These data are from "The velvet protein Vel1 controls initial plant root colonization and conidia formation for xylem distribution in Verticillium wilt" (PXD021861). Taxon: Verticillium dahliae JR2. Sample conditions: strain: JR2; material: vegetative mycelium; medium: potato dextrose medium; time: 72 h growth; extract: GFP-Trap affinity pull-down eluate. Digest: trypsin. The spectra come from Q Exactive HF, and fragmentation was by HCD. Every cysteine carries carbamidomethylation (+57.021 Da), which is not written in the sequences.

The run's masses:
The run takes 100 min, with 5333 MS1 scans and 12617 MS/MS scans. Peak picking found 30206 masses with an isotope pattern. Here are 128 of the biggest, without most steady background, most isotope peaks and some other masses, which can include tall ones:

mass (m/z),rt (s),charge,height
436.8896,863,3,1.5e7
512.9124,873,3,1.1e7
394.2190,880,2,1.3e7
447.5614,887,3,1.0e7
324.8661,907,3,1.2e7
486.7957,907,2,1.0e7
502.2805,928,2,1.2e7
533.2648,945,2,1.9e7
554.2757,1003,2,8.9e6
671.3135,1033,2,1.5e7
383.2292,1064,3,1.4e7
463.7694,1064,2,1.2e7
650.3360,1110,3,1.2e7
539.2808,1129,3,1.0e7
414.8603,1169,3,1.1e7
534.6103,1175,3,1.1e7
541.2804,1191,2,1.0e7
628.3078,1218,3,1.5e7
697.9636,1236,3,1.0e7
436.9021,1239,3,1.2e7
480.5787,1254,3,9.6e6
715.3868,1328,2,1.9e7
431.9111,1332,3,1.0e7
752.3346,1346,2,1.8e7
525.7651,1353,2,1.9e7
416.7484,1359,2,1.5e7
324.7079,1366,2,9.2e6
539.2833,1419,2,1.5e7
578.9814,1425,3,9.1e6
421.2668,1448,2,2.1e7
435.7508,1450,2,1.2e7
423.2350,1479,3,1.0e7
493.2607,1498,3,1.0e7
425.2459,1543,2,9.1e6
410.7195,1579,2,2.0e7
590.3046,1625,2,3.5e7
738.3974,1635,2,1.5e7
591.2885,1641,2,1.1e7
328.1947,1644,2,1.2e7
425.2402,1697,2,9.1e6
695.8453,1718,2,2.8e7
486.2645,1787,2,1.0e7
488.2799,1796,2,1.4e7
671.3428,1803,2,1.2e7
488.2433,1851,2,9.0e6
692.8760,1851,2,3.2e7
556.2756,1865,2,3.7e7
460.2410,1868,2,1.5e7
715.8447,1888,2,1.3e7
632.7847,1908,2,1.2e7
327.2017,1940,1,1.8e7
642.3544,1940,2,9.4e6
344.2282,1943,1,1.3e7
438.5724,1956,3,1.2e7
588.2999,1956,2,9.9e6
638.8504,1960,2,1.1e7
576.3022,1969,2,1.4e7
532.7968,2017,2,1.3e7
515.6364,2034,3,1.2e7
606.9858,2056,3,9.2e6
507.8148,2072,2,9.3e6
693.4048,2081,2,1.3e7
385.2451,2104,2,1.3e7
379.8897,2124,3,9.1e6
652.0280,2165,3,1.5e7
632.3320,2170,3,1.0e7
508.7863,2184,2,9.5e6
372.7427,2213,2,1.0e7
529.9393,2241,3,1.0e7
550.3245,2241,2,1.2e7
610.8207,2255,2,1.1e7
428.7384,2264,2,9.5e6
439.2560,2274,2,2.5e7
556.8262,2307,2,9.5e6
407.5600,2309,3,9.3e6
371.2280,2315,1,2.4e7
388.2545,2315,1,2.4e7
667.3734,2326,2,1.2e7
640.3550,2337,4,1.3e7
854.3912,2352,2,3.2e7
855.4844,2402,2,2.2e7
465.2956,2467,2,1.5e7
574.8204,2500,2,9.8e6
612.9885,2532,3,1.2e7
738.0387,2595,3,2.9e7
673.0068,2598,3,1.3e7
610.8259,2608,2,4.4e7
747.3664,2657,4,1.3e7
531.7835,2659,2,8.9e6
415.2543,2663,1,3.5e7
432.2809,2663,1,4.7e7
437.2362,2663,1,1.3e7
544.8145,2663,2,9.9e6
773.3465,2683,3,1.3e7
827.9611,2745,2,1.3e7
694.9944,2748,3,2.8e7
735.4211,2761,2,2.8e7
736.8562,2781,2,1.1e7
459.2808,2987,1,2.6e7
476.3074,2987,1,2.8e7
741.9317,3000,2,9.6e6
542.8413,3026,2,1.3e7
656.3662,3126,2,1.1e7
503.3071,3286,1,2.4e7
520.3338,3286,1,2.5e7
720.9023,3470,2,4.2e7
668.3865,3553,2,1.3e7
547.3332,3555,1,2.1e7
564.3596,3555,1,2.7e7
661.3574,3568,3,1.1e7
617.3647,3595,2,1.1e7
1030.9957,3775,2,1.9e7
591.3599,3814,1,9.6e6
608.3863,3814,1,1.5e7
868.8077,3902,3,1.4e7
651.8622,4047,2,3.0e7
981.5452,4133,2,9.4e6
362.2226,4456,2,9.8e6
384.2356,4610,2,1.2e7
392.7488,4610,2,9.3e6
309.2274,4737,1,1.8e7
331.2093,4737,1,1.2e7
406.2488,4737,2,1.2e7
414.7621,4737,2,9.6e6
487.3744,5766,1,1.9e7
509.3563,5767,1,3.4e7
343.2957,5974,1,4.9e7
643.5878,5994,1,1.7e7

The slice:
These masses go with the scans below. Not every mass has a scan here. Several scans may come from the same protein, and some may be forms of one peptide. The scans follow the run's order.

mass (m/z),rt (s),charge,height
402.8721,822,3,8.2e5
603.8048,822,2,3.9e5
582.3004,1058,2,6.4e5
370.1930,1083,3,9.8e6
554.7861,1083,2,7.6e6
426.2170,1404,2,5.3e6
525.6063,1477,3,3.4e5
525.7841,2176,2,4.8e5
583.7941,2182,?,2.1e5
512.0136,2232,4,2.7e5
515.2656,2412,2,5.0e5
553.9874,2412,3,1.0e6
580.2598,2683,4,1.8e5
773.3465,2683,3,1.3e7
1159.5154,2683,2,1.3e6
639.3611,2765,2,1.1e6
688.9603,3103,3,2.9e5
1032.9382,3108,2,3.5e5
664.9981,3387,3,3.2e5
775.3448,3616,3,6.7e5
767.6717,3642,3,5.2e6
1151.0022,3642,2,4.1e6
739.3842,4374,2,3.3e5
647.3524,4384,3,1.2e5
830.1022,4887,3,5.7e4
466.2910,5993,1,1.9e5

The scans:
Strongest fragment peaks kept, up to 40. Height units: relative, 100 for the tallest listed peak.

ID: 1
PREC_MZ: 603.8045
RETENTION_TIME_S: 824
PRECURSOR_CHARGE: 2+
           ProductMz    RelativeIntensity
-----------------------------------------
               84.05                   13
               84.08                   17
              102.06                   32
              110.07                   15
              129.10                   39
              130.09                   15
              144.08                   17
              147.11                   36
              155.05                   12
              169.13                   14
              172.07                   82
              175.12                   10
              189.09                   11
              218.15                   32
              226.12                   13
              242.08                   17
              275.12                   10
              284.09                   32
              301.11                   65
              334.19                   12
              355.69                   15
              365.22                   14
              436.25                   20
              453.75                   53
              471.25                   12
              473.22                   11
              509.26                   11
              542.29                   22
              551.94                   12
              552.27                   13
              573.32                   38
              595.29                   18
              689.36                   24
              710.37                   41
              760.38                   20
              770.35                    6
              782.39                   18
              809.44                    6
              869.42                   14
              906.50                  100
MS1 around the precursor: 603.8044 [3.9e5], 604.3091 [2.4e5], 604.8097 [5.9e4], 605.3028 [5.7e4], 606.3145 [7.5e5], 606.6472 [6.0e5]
Ions assigned:
147.11 → y1 +K
218.15 → y2 +A
365.22 → y3 +F
436.25 → y4 +A
573.32 → y5 +H
710.37 → y6 +H
355.69 → y6 2+
809.44 → y7 +V
906.50 → y8 +P
453.75 → y8 2+
172.07 → b2 +NG
301.11 → b3 +E
129.10 → y1-H2O
130.09 → y1-NH3
509.26 → y9-H2O 2+
155.05 → b2-NH3
284.09 → b3-NH3
144.08 → a2
595.29 → precursor-NH3 2+
275.12 → int. HH
334.19 → int. PVH
471.25 → int. PVHH
542.29 → int. PVHHA
689.36 → int. PVHHAF
84.05 → E-H2O immonium
84.08 → K-NH3 immonium
102.06 → E immonium
110.07 → H immonium
Top hit: NGEPVHHAFAK, very high, 99%
Protein: CipC protein (BJF96_g9364, A0AA44W9M4)

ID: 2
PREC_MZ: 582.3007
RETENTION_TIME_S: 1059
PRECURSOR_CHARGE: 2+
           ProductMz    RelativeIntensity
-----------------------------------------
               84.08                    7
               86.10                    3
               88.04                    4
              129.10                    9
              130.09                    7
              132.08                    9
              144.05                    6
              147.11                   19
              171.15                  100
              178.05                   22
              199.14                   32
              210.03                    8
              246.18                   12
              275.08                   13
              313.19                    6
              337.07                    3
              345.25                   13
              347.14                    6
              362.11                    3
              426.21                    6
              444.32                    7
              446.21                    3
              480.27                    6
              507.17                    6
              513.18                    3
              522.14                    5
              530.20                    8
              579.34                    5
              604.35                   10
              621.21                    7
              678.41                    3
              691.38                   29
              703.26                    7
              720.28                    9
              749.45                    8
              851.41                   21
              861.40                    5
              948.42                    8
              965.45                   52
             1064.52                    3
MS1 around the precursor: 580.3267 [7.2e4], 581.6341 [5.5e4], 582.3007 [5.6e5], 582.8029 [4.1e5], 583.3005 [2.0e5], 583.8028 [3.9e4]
Ions assigned:
147.11 → y1 +K
246.18 → y2 +V
345.25 → y3 +V
444.32 → y4 +V
604.35 → y5 +C
691.38 → y6 +S
851.41 → y7 +C
426.21 → y7 2+
965.45 → y8 +N
1064.52 → y9 +V
199.14 → b2 +VV
313.19 → b3 +N
720.28 → b6 +CSC
129.10 → y1-H2O
130.09 → y1-NH3
948.42 → y8-NH3
703.26 → b6-NH3
171.15 → a2
275.08 → int. NC
347.14 → int. SCV
362.11 → int. NCS
446.21 → int. SCVV
507.17 → int. CSCV
522.14 → int. NCSC
84.08 → K-NH3 immonium
Top hit: VVNCSCVVVK, very high, 99%
Protein: 40S ribosomal protein S12 (BJF96_g9969, A0A2J8D1Z1)

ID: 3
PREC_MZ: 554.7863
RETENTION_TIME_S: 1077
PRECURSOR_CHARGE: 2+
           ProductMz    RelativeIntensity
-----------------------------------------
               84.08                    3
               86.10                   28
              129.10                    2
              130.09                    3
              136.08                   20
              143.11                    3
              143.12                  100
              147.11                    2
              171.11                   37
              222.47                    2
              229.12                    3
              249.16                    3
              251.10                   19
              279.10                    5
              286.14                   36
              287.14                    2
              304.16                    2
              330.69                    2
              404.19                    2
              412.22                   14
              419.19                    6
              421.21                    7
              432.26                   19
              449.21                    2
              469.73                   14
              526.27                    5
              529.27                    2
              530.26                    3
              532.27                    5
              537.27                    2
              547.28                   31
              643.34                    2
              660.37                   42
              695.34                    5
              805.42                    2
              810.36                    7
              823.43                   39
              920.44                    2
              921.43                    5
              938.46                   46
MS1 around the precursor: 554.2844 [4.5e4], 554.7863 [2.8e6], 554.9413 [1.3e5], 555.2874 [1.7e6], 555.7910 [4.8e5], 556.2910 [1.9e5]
Ions assigned:
147.11 → y1 +K
432.26 → y3 +RE
547.28 → y4 +D
660.37 → y5 +I
330.69 → y5 2+
823.43 → y6 +Y
412.22 → y6 2+
938.46 → y7 +D
469.73 → y7 2+
526.27 → y8 2+ +L
171.11 → b2 +GL
286.14 → b3 +D
449.21 → b4 +Y
129.10 → y1-H2O
130.09 → y1-NH3
529.27 → y4-H2O
530.26 → y4-NH3
643.34 → y5-NH3
805.42 → y6-H2O
920.44 → y7-H2O
921.43 → y7-NH3
143.12 → a2
421.21 → a4
229.12 → int. LD
251.10 → int. DY-CO
279.10 → int. DY
84.08 → K-NH3 immonium
86.10 → L/I immonium
136.08 → Y immonium
Top hit: GLDYIDREK, very high, 99%
Protein: CipC protein (BJF96_g9364, A0AA44W9M4)

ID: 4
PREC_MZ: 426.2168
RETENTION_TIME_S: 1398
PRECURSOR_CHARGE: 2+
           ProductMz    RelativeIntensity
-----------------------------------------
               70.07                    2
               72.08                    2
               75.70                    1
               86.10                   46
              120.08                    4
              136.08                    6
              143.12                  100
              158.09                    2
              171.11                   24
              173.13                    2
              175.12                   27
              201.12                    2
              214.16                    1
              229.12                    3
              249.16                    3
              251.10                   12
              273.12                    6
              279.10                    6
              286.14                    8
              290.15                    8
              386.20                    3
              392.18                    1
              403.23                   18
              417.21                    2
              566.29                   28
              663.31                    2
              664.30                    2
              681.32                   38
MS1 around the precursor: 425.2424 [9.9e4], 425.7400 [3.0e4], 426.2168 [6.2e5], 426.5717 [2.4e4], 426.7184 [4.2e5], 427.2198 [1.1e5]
Compared with scan 3, the neutral mass is about 257.14 Da lighter. Recurring here: scan 3's b2 and b3. Moved by the same mass: scan 3's y3 to 175.12 (y1 here), y4 to 290.15 (y2 here), y5 to 403.23 (y3 here), y6 to 566.29 (y4 here), y7 to 681.32 (y5 here).
Ions assigned:
175.12 → y1 +R
290.15 → y2 +D
403.23 → y3 +I
566.29 → y4 +Y
681.32 → y5 +D
171.11 → b2 +GL
286.14 → b3 +D
158.09 → y1-NH3
273.12 → y2-NH3
386.20 → y3-NH3
663.31 → y5-H2O
143.12 → a2
417.21 → precursor-H2O 2+
201.12 → int. LD-CO
229.12 → int. LD
251.10 → int. DY-CO
279.10 → int. DY
392.18 → int. LDY
86.10 → L/I immonium
136.08 → Y immonium
Top hit: GLDYIDR, very high, 99%
Protein: CipC protein (BJF96_g9364, A0AA44W9M4)

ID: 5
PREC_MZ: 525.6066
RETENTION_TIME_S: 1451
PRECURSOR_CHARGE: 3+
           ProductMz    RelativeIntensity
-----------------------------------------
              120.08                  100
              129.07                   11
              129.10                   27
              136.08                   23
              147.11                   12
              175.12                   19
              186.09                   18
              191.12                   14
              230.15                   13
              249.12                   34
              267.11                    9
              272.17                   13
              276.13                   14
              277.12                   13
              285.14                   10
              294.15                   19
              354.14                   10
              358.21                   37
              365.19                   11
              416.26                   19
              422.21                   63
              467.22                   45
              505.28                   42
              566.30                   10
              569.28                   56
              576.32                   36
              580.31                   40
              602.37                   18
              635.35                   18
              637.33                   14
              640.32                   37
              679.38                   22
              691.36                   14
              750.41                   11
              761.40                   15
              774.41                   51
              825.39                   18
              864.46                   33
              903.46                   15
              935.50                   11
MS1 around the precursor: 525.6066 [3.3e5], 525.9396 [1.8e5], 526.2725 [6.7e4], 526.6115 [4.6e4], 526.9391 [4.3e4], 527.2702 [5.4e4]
Ions assigned:
147.11 → y1 +K
294.15 → y2 +M(ox)
365.19 → y3 +A
422.21 → y4 +G
569.28 → y5 +F
285.14 → y5 2+
640.32 → y6 +A
825.39 → y9 +GGA
467.22 → b4
580.31 → b5 +I
679.38 → b6 +V
750.41 → b7 +A
864.46 → b9 +GG
935.50 → b10 +A
129.10 → y1-H2O
230.15 → y2-CH4SO
358.21 → y4-CH4SO
505.28 → y5-CH4SO
576.32 → y6-CH4SO
761.40 → y9-CH4SO
129.07 → int. AG
186.09 → int. AGG
267.11 → int. HE
276.13 → int. AFG
354.14 → int. SHE
120.08 → F immonium
Top hit: LSHEIVAGGAAFGAM(ox)K, very high, 99%
Protein: CipC protein (BJF96_g9364, A0AA44W9M4)

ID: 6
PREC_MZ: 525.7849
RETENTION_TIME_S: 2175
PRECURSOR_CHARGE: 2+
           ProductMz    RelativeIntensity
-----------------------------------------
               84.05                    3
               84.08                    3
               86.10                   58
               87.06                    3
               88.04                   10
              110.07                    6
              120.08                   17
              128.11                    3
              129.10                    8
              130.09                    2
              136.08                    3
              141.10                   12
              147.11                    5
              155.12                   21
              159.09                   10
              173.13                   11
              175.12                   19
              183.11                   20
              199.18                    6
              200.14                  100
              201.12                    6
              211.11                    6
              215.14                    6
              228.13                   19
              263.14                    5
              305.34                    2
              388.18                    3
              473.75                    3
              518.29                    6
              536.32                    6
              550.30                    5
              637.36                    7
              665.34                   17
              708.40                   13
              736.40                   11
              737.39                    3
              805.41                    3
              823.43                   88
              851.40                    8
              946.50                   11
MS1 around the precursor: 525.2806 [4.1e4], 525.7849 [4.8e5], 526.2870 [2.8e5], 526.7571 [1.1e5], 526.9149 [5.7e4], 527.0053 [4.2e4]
Ions assigned:
175.12 → y1 +R
536.32 → y4 +FTI
637.36 → y5 +T
708.40 → y6 +A
823.43 → y7 +D
228.13 → b2 +NL
211.11 → b2-NH3
87.06 → a1
200.14 → a2
215.14 → int. TI
86.10 → L/I immonium
88.04 → D immonium
120.08 → F immonium
Top hit: NLDATFTIR, very high, 99%
Protein: Carbamoyl phosphate synthase arginine-specific small chain (BJF96_g2508, A0A2J8E4B6)

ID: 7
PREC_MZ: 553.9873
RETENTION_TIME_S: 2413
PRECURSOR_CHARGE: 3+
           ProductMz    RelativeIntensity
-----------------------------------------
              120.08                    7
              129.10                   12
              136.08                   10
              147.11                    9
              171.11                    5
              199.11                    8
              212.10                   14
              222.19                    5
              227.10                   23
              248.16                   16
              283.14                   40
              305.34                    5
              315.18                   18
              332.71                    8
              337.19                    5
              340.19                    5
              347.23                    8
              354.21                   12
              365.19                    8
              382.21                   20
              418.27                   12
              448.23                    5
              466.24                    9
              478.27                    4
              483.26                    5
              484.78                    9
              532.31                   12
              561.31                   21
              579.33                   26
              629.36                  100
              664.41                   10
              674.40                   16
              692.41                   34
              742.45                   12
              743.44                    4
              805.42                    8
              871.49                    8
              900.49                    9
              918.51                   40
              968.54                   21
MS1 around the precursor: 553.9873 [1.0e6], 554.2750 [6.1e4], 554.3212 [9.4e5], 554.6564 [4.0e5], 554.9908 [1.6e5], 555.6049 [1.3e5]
Ions assigned:
147.11 → y1 +K
248.16 → y2 +T
347.23 → y3 +V
418.27 → y4 +A
532.31 → y5 +N
629.36 → y6 +P
315.18 → y6 2+
742.45 → y7 +L
871.49 → y8 +E
968.54 → y9 +P
484.78 → y9 2+
171.11 → b2 +IG
478.27 → b5 +LGH
579.33 → b6 +T
692.41 → b7 +L
918.51 → b9 +PE
129.10 → y1-H2O
561.31 → b6-H2O
674.40 → b7-H2O
900.49 → b9-H2O
664.41 → a7
199.11 → int. PE-CO
212.10 → int. PN
227.10 → int. PE
283.14 → int. PNA
340.19 → int. LPE
365.19 → int. GLGH
382.21 → int. PNAV
483.26 → int. PNAVT
Top hit: IGLGHTLPELPNAVTK, very high, 99%
Protein: Carbamoyl phosphate synthase arginine-specific large chain, mitochondrial (BJF96_g2060, A0AA45APW2)

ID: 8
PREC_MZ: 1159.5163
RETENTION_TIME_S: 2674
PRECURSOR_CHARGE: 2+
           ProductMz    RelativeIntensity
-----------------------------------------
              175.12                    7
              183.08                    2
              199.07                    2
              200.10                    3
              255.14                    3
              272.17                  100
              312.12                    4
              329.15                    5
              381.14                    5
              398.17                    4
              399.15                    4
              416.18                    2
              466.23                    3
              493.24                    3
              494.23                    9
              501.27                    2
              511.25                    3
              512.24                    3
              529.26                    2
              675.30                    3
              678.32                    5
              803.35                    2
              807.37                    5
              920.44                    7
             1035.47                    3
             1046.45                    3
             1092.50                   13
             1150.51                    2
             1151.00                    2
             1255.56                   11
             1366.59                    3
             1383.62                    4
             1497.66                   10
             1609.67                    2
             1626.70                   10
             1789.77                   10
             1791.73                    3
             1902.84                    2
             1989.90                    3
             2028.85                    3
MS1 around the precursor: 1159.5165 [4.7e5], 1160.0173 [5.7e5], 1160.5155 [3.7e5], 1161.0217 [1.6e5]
Ions assigned:
175.12 → y1 +R
272.17 → y2 +P
678.32 → y5 +QYD
807.37 → y6 +E
920.44 → y7 +L
1035.47 → y8 +D
1092.50 → y9 +G
1255.56 → y10 +Y
1383.62 → y11 +Q
1497.66 → y12 +N
1626.70 → y13 +E
1789.77 → y14 +Y
1902.84 → y15 +L
1989.90 → y16 +S
200.10 → b2 +QA
329.15 → b3 +E
416.18 → b4 +S
529.26 → b5 +L
255.14 → y2-NH3
1366.59 → y11-NH3
1609.67 → y13-NH3
183.08 → b2-NH3
312.12 → b3-NH3
398.17 → b4-H2O
399.15 → b4-NH3
511.25 → b5-H2O
512.24 → b5-NH3
675.30 → b6-NH3
803.35 → b7-H2O
1046.45 → b9-NH3
2028.85 → b17-H2O
501.27 → a5
1150.51 → precursor-H2O 2+
1151.00 → precursor-NH3 2+
Top hit: QAESLYENQYGDLEQYDPR, very high, 99%
Protein: CipC protein (BJF96_g9364, A0AA44W9M4)

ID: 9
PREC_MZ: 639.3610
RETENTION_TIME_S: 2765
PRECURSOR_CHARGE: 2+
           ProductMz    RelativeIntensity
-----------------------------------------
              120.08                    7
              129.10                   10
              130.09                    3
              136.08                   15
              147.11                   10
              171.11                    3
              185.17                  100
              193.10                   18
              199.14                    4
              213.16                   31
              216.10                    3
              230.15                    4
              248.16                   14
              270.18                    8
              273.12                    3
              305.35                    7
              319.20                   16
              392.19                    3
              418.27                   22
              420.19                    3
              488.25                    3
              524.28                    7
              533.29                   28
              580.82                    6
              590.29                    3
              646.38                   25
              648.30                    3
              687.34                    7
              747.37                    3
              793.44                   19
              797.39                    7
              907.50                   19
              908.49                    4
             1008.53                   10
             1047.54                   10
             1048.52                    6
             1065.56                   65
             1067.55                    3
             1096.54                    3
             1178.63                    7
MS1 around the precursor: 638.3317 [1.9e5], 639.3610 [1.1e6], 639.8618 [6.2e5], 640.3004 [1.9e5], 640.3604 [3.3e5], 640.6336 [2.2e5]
Ions assigned:
147.11 → y1 +K
248.16 → y2 +T
319.20 → y3 +A
418.27 → y4 +V
533.29 → y5 +D
646.38 → y6 +I
793.44 → y7 +F
907.50 → y8 +N
1008.53 → y9 +T
1065.56 → y10 +G
1178.63 → y11 +L
213.16 → b2 +VL
270.18 → b3 +G
129.10 → y1-H2O
130.09 → y1-NH3
230.15 → y2-H2O
1047.54 → y10-H2O
1048.52 → y10-NH3
524.28 → y10-H2O 2+
580.82 → y11-H2O 2+
185.17 → a2
171.11 → int. LG
216.10 → int. TN
273.12 → int. GTN
420.19 → int. GTNF
120.08 → F immonium
Top hit: VLGTNFIDVATK, very high, 99%
Protein: Carbamoyl phosphate synthase arginine-specific large chain, mitochondrial (BJF96_g2060, A0AA45APW2)

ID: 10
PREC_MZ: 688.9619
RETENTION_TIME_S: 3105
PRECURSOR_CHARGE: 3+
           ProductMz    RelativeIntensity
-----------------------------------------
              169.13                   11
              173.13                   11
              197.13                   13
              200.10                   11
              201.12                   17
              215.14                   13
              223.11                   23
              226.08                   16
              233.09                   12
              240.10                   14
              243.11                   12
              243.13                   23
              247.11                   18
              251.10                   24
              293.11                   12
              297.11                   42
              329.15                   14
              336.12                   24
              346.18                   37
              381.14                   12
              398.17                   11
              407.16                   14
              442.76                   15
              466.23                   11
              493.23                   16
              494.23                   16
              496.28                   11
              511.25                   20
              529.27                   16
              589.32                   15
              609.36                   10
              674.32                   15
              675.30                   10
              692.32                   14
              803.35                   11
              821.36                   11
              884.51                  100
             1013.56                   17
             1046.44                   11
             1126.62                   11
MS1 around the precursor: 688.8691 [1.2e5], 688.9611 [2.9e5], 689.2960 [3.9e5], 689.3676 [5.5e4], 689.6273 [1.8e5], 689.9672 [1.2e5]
Compared with scan 8, the neutral mass is about 253.15 Da lighter. The peaks in common include that scan's b2, b3 and b5.
Ions assigned:
297.11 → y2 +YD
200.10 → b2 +QA
329.15 → b3 +E
529.27 → b5 +SL
692.32 → b6 +Y
821.36 → b7 +E
407.16 → y3-H2O
398.17 → b4-H2O
511.25 → b5-H2O
674.32 → b6-H2O
675.30 → b6-NH3
803.35 → b7-H2O
1046.44 → b9-NH3
336.12 → int. YGD
493.23 → int. ESLY
Top hit: QAESLYENQYGDLEQYD, high, 90%
Protein: CipC protein (BJF96_g9364, A0AA44W9M4)

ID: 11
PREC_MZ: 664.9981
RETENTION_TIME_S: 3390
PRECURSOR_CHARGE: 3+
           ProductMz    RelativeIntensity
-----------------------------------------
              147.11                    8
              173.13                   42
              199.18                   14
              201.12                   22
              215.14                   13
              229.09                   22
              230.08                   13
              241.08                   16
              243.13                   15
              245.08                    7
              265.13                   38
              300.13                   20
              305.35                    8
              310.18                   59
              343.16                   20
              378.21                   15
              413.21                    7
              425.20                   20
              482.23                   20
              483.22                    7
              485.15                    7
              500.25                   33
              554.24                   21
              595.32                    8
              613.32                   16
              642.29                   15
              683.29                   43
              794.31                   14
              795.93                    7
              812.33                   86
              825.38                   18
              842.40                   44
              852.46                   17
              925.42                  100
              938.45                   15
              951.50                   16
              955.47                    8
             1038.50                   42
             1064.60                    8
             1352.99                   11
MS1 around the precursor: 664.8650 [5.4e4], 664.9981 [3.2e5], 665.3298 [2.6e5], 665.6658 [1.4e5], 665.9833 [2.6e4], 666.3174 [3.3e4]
Ions assigned:
147.11 → y1 +K
310.18 → y2 +Y
425.20 → y3 +D
554.24 → y4 +E
683.29 → y5 +E
812.33 → y6 +E
925.42 → y7 +I
1038.50 → y8 +L
201.12 → b2 +TV
500.25 → b5 +NNA
613.32 → b6 +I
842.40 → b8 +ND
482.23 → b5-H2O
483.22 → b5-NH3
595.32 → b6-H2O
825.38 → b8-NH3
938.45 → b9-NH3
173.13 → a2
215.14 → int. IE-CO
229.09 → int. NN
230.08 → int. ND
243.13 → int. IE
245.08 → int. ED
300.13 → int. NNA
343.16 → int. IND
413.21 → int. NNAI
Top hit: TVNNAINDLLIEEEDYK, very high, 99%
Protein: Clathrin heavy chain (BJF96_g10103, A0A2J8E1J3)

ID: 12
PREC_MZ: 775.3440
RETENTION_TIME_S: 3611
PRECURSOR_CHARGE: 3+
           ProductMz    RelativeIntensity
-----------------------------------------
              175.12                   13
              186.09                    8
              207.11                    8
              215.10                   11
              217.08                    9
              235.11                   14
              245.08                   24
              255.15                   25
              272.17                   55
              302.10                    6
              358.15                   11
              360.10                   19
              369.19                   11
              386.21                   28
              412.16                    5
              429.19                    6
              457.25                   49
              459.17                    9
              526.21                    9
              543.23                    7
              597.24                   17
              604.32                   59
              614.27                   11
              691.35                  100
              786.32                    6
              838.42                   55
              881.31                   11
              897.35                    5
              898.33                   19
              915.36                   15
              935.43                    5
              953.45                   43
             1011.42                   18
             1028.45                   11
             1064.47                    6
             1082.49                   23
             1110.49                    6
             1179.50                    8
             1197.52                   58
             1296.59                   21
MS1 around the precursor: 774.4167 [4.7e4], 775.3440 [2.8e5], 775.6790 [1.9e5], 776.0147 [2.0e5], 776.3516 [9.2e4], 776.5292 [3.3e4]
Ions assigned:
175.12 → y1 +R
272.17 → y2 +P
386.21 → y3 +N
457.25 → y4 +A
604.32 → y5 +F
691.35 → y6 +S
838.42 → y7 +F
953.45 → y8 +D
1082.49 → y9 +E
1197.52 → y10 +D
1296.59 → y11 +V
186.09 → b2 +AN
429.19 → b4 +WG
543.23 → b5 +N
614.27 → b6 +A
786.32 → b8 +GD
915.36 → b9 +E
1028.45 → b10 +I
255.15 → y2-NH3
369.19 → y3-NH3
935.43 → y8-H2O
1064.47 → y9-H2O
412.16 → b4-NH3
526.21 → b5-NH3
597.24 → b6-NH3
897.35 → b9-H2O
898.33 → b9-NH3
1011.42 → b10-NH3
1110.49 → b11-NH3
207.11 → int. FS-CO
215.10 → int. VD
217.08 → int. DE-CO
235.11 → int. FS
245.08 → int. DE
302.10 → int. GDE
358.15 → int. NWG
360.10 → int. DED
459.17 → int. VDED
Top hit: ANWGNAGDEIVDEDFSFANPR, very high, 99%
Protein: Hyaluronan/mRNA-binding protein domain-containing protein (BJF96_g7275, A0AA44WDG0)

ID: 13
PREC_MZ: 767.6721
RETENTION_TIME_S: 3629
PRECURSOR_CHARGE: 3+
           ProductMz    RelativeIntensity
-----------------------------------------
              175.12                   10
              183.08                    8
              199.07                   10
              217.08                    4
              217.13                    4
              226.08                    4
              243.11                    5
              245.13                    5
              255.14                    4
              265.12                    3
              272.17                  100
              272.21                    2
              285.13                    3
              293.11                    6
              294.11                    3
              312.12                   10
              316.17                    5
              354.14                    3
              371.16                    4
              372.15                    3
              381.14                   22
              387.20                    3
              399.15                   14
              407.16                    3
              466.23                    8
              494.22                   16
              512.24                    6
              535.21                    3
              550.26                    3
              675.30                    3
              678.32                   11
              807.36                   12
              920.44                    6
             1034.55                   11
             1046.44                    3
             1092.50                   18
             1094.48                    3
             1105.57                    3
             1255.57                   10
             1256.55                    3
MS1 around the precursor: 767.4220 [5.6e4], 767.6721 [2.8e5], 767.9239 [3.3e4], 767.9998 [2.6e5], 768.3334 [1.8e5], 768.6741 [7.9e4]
Compared with scan 8, the neutral mass is about 17.02 Da lighter. The peaks in common include that scan's y1, y2, y5, y6, y7, y9 and y10. Moved by the same mass: scan 8's b2 to 183.08, b3 to 312.12, b4 to 399.15, b5 to 512.24.
Ions assigned:
175.12 → y1 +R
272.17 → y2 +P
387.20 → y3 +D
550.26 → y4 +Y
678.32 → y5 +Q
807.36 → y6 +E
920.44 → y7 +L
1092.50 → y9 +GD
1255.57 → y10 +Y
183.08 → b2 +(pyro)-QA
312.12 → b3 +E
399.15 → b4 +S
512.24 → b5 +L
675.30 → b6 +Y
1046.44 → b9 +ENQ
255.14 → y2-NH3
294.11 → b3-H2O
381.14 → b4-H2O
494.22 → b5-H2O
371.16 → a4
199.07 → int. ES-H2O
217.08 → int. ES
243.11 → int. NQ
265.12 → int. YE-CO
293.11 → int. YE
354.14 → int. ENQ-H2O
372.15 → int. ENQ
407.16 → int. YEN
535.21 → int. YENQ
Top hit: (pyro)-QAESLYENQYGDLEQYDPR, very high, 99%
Protein: CipC protein (BJF96_g9364, A0AA44W9M4)

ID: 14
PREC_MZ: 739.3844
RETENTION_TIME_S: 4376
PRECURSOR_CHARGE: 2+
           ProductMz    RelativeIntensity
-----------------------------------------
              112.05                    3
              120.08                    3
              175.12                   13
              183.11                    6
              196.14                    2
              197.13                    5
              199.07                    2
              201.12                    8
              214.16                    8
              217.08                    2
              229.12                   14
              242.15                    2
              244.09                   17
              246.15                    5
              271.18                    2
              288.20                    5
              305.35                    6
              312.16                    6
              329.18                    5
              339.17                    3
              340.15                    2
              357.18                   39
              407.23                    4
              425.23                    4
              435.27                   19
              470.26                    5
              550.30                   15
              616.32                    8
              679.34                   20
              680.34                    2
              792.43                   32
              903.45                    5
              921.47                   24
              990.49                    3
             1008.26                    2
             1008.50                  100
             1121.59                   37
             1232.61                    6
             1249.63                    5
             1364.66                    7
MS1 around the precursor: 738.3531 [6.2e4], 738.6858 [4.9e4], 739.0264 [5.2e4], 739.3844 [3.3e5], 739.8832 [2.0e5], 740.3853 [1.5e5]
Ions assigned:
175.12 → y1 +R
288.20 → y2 +L
435.27 → y3 +F
550.30 → y4 +D
679.34 → y5 +E
792.43 → y6 +L
921.47 → y7 +E
1008.50 → y8 +S
1121.59 → y9 +L
1364.66 → y11 +DQ
229.12 → b2 +LD
357.18 → b3 +Q
470.26 → b4 +L
271.18 → y2-NH3
903.45 → y7-H2O
990.49 → y8-H2O
1232.61 → y10-NH3
616.32 → y10-H2O 2+
339.17 → b3-H2O
340.15 → b3-NH3
201.12 → a2
329.18 → a3
199.07 → int. SE-H2O
214.16 → int. QL-CO
217.08 → int. SE
242.15 → int. QL
244.09 → int. DQ
120.08 → F immonium
Top hit: LDQLSELEDFLR, very high, 99%
Protein: Clathrin heavy chain (BJF96_g10103, A0A2J8E1J3)

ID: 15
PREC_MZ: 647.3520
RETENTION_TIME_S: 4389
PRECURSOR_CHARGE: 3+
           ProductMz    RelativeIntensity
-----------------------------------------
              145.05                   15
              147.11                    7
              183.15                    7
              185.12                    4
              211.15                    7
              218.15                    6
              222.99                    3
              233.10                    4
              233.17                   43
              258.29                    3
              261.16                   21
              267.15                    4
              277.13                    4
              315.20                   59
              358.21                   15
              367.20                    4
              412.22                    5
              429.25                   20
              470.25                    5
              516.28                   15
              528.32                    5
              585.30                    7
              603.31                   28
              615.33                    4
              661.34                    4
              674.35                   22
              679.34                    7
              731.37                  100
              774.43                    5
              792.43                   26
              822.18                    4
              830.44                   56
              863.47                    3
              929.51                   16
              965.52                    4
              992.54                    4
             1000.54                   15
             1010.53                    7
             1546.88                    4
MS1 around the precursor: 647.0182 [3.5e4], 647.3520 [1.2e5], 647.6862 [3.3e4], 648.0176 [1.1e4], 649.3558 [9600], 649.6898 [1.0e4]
Ions assigned:
147.11 → y1 +K
218.15 → y2 +A
315.20 → y3 +P
429.25 → y4 +N
516.28 → y5 +S
603.31 → y6 +S
674.35 → y7 +A
731.37 → y8 +G
830.44 → y9 +V
929.51 → y10 +V
1000.54 → y11 +A
261.16 → b2 +IF
679.34 → b6
792.43 → b7 +L
1010.53 → b9 +FA
412.22 → y4-NH3
585.30 → y6-H2O
661.34 → b6-H2O
774.43 → b7-H2O
992.54 → b9-H2O
233.17 → a2
183.15 → int. PL-CO
211.15 → int. PL
358.21 → int. PLF
528.32 → int. PLFAV
Top hit: IFFSSPLFAVVGASSNPAK at M+1, very high, 99%
Protein: CoA-binding domain-containing protein (BJF96_g8365, A0A366P0J7)

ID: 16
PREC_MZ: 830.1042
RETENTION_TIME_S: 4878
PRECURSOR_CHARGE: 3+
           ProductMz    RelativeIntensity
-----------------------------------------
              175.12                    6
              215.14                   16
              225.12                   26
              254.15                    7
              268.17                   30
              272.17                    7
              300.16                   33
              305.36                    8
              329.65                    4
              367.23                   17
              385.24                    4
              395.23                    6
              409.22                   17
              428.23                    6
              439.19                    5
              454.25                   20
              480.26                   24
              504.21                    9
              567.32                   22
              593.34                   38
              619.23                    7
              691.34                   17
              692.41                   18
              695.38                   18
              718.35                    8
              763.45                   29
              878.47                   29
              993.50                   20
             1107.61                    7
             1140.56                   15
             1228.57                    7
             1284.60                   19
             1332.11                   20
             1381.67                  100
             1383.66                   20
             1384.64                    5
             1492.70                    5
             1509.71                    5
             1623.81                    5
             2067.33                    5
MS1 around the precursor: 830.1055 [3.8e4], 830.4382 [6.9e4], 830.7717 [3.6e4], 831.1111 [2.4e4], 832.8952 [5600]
Ions assigned:
175.12 → y1 +R
409.22 → y3 +YA
480.26 → y4 +A
593.34 → y5 +I
692.41 → y6 +V
763.45 → y7 +A
878.47 → y8 +D
993.50 → y9 +D
1140.56 → y10 +F
1381.67 → y13 +PGS
691.34 → y13 2+
1509.71 → y14 +Q
300.16 → b3 +ELG
1107.61 → b10
1492.70 → y14-NH3
225.12 → b2-H2O
395.23 → b4-H2O
215.14 → a2
268.17 → int. GIP
428.23 → int. WLQ
454.25 → int. PAVW
504.21 → int. PGSFD
619.23 → int. PGSFDD
695.38 → int. PAVWLQ
Top hit: ELGIPAVWLQPGSFDDAVIAYAR, very high, 99%
Protein: CoA-binding domain-containing protein (BJF96_g8365, A0A366P0J7)

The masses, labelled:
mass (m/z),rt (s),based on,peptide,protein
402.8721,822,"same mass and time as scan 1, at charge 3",NGEPVHHAFAK,CipC protein (A0AA44W9M4)
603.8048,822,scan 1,NGEPVHHAFAK,CipC protein (A0AA44W9M4)
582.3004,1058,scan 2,VVNCSCVVVK,40S ribosomal protein S12 (A0A2J8D1Z1)
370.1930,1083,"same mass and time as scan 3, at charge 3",GLDYIDREK,CipC protein (A0AA44W9M4)
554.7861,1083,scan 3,GLDYIDREK,CipC protein (A0AA44W9M4)
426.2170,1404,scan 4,GLDYIDR,CipC protein (A0AA44W9M4)
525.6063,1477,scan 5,LSHEIVAGGAAFGAM(ox)K,CipC protein (A0AA44W9M4)
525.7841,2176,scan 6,NLDATFTIR,Carbamoyl phosphate synthase arginine-specific small chain (A0A2J8E4B6)
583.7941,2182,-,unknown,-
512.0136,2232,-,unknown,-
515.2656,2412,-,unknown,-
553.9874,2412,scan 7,IGLGHTLPELPNAVTK,"Carbamoyl phosphate synthase arginine-specific large chain, mitochondrial (A0AA45APW2)"
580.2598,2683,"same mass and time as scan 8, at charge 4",QAESLYENQYGDLEQYDPR,CipC protein (A0AA44W9M4)
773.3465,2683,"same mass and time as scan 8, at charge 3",QAESLYENQYGDLEQYDPR,CipC protein (A0AA44W9M4)
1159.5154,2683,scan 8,QAESLYENQYGDLEQYDPR,CipC protein (A0AA44W9M4)
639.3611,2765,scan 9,VLGTNFIDVATK,"Carbamoyl phosphate synthase arginine-specific large chain, mitochondrial (A0AA45APW2)"
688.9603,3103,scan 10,QAESLYENQYGDLEQYD,CipC protein (A0AA44W9M4)
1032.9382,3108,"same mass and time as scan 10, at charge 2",QAESLYENQYGDLEQYD,CipC protein (A0AA44W9M4)
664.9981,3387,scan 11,TVNNAINDLLIEEEDYK,Clathrin heavy chain (A0A2J8E1J3)
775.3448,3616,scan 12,ANWGNAGDEIVDEDFSFANPR,Hyaluronan/mRNA-binding protein domain-containing protein (A0AA44WDG0)
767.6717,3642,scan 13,(pyro)-QAESLYENQYGDLEQYDPR,CipC protein (A0AA44W9M4)
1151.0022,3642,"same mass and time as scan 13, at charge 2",(pyro)-QAESLYENQYGDLEQYDPR,CipC protein (A0AA44W9M4)
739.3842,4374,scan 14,LDQLSELEDFLR,Clathrin heavy chain (A0A2J8E1J3)
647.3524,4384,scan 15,IFFSSPLFAVVGASSNPAK at M+1,CoA-binding domain-containing protein (A0A366P0J7)
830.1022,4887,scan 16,ELGIPAVWLQPGSFDDAVIAYAR,CoA-binding domain-containing protein (A0A366P0J7)
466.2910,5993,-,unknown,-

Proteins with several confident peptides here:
- Scans 1, 3, 4, 5, 8, 10 and 13: 6 peptides of CipC protein (BJF96_g9364, A0AA44W9M4). These scans cover residues 23-38, 47-57, 76-84 and 92-110 of its 172 residues.
- Scans 7 and 9: 2 peptides of Carbamoyl phosphate synthase arginine-specific large chain, mitochondrial (BJF96_g2060, A0AA45APW2). These scans cover residues 407-422 and 937-948 of its 1168 residues.
- Scans 11 and 14: 2 peptides of Clathrin heavy chain (BJF96_g10103, A0A2J8E1J3). These scans cover residues 1187-1198 and 1469-1485 of its 1679 residues.
- Scans 15 and 16: 2 peptides of CoA-binding domain-containing protein (BJF96_g8365, A0A366P0J7). These scans cover residues 9-27 and 95-117 of its 153 residues.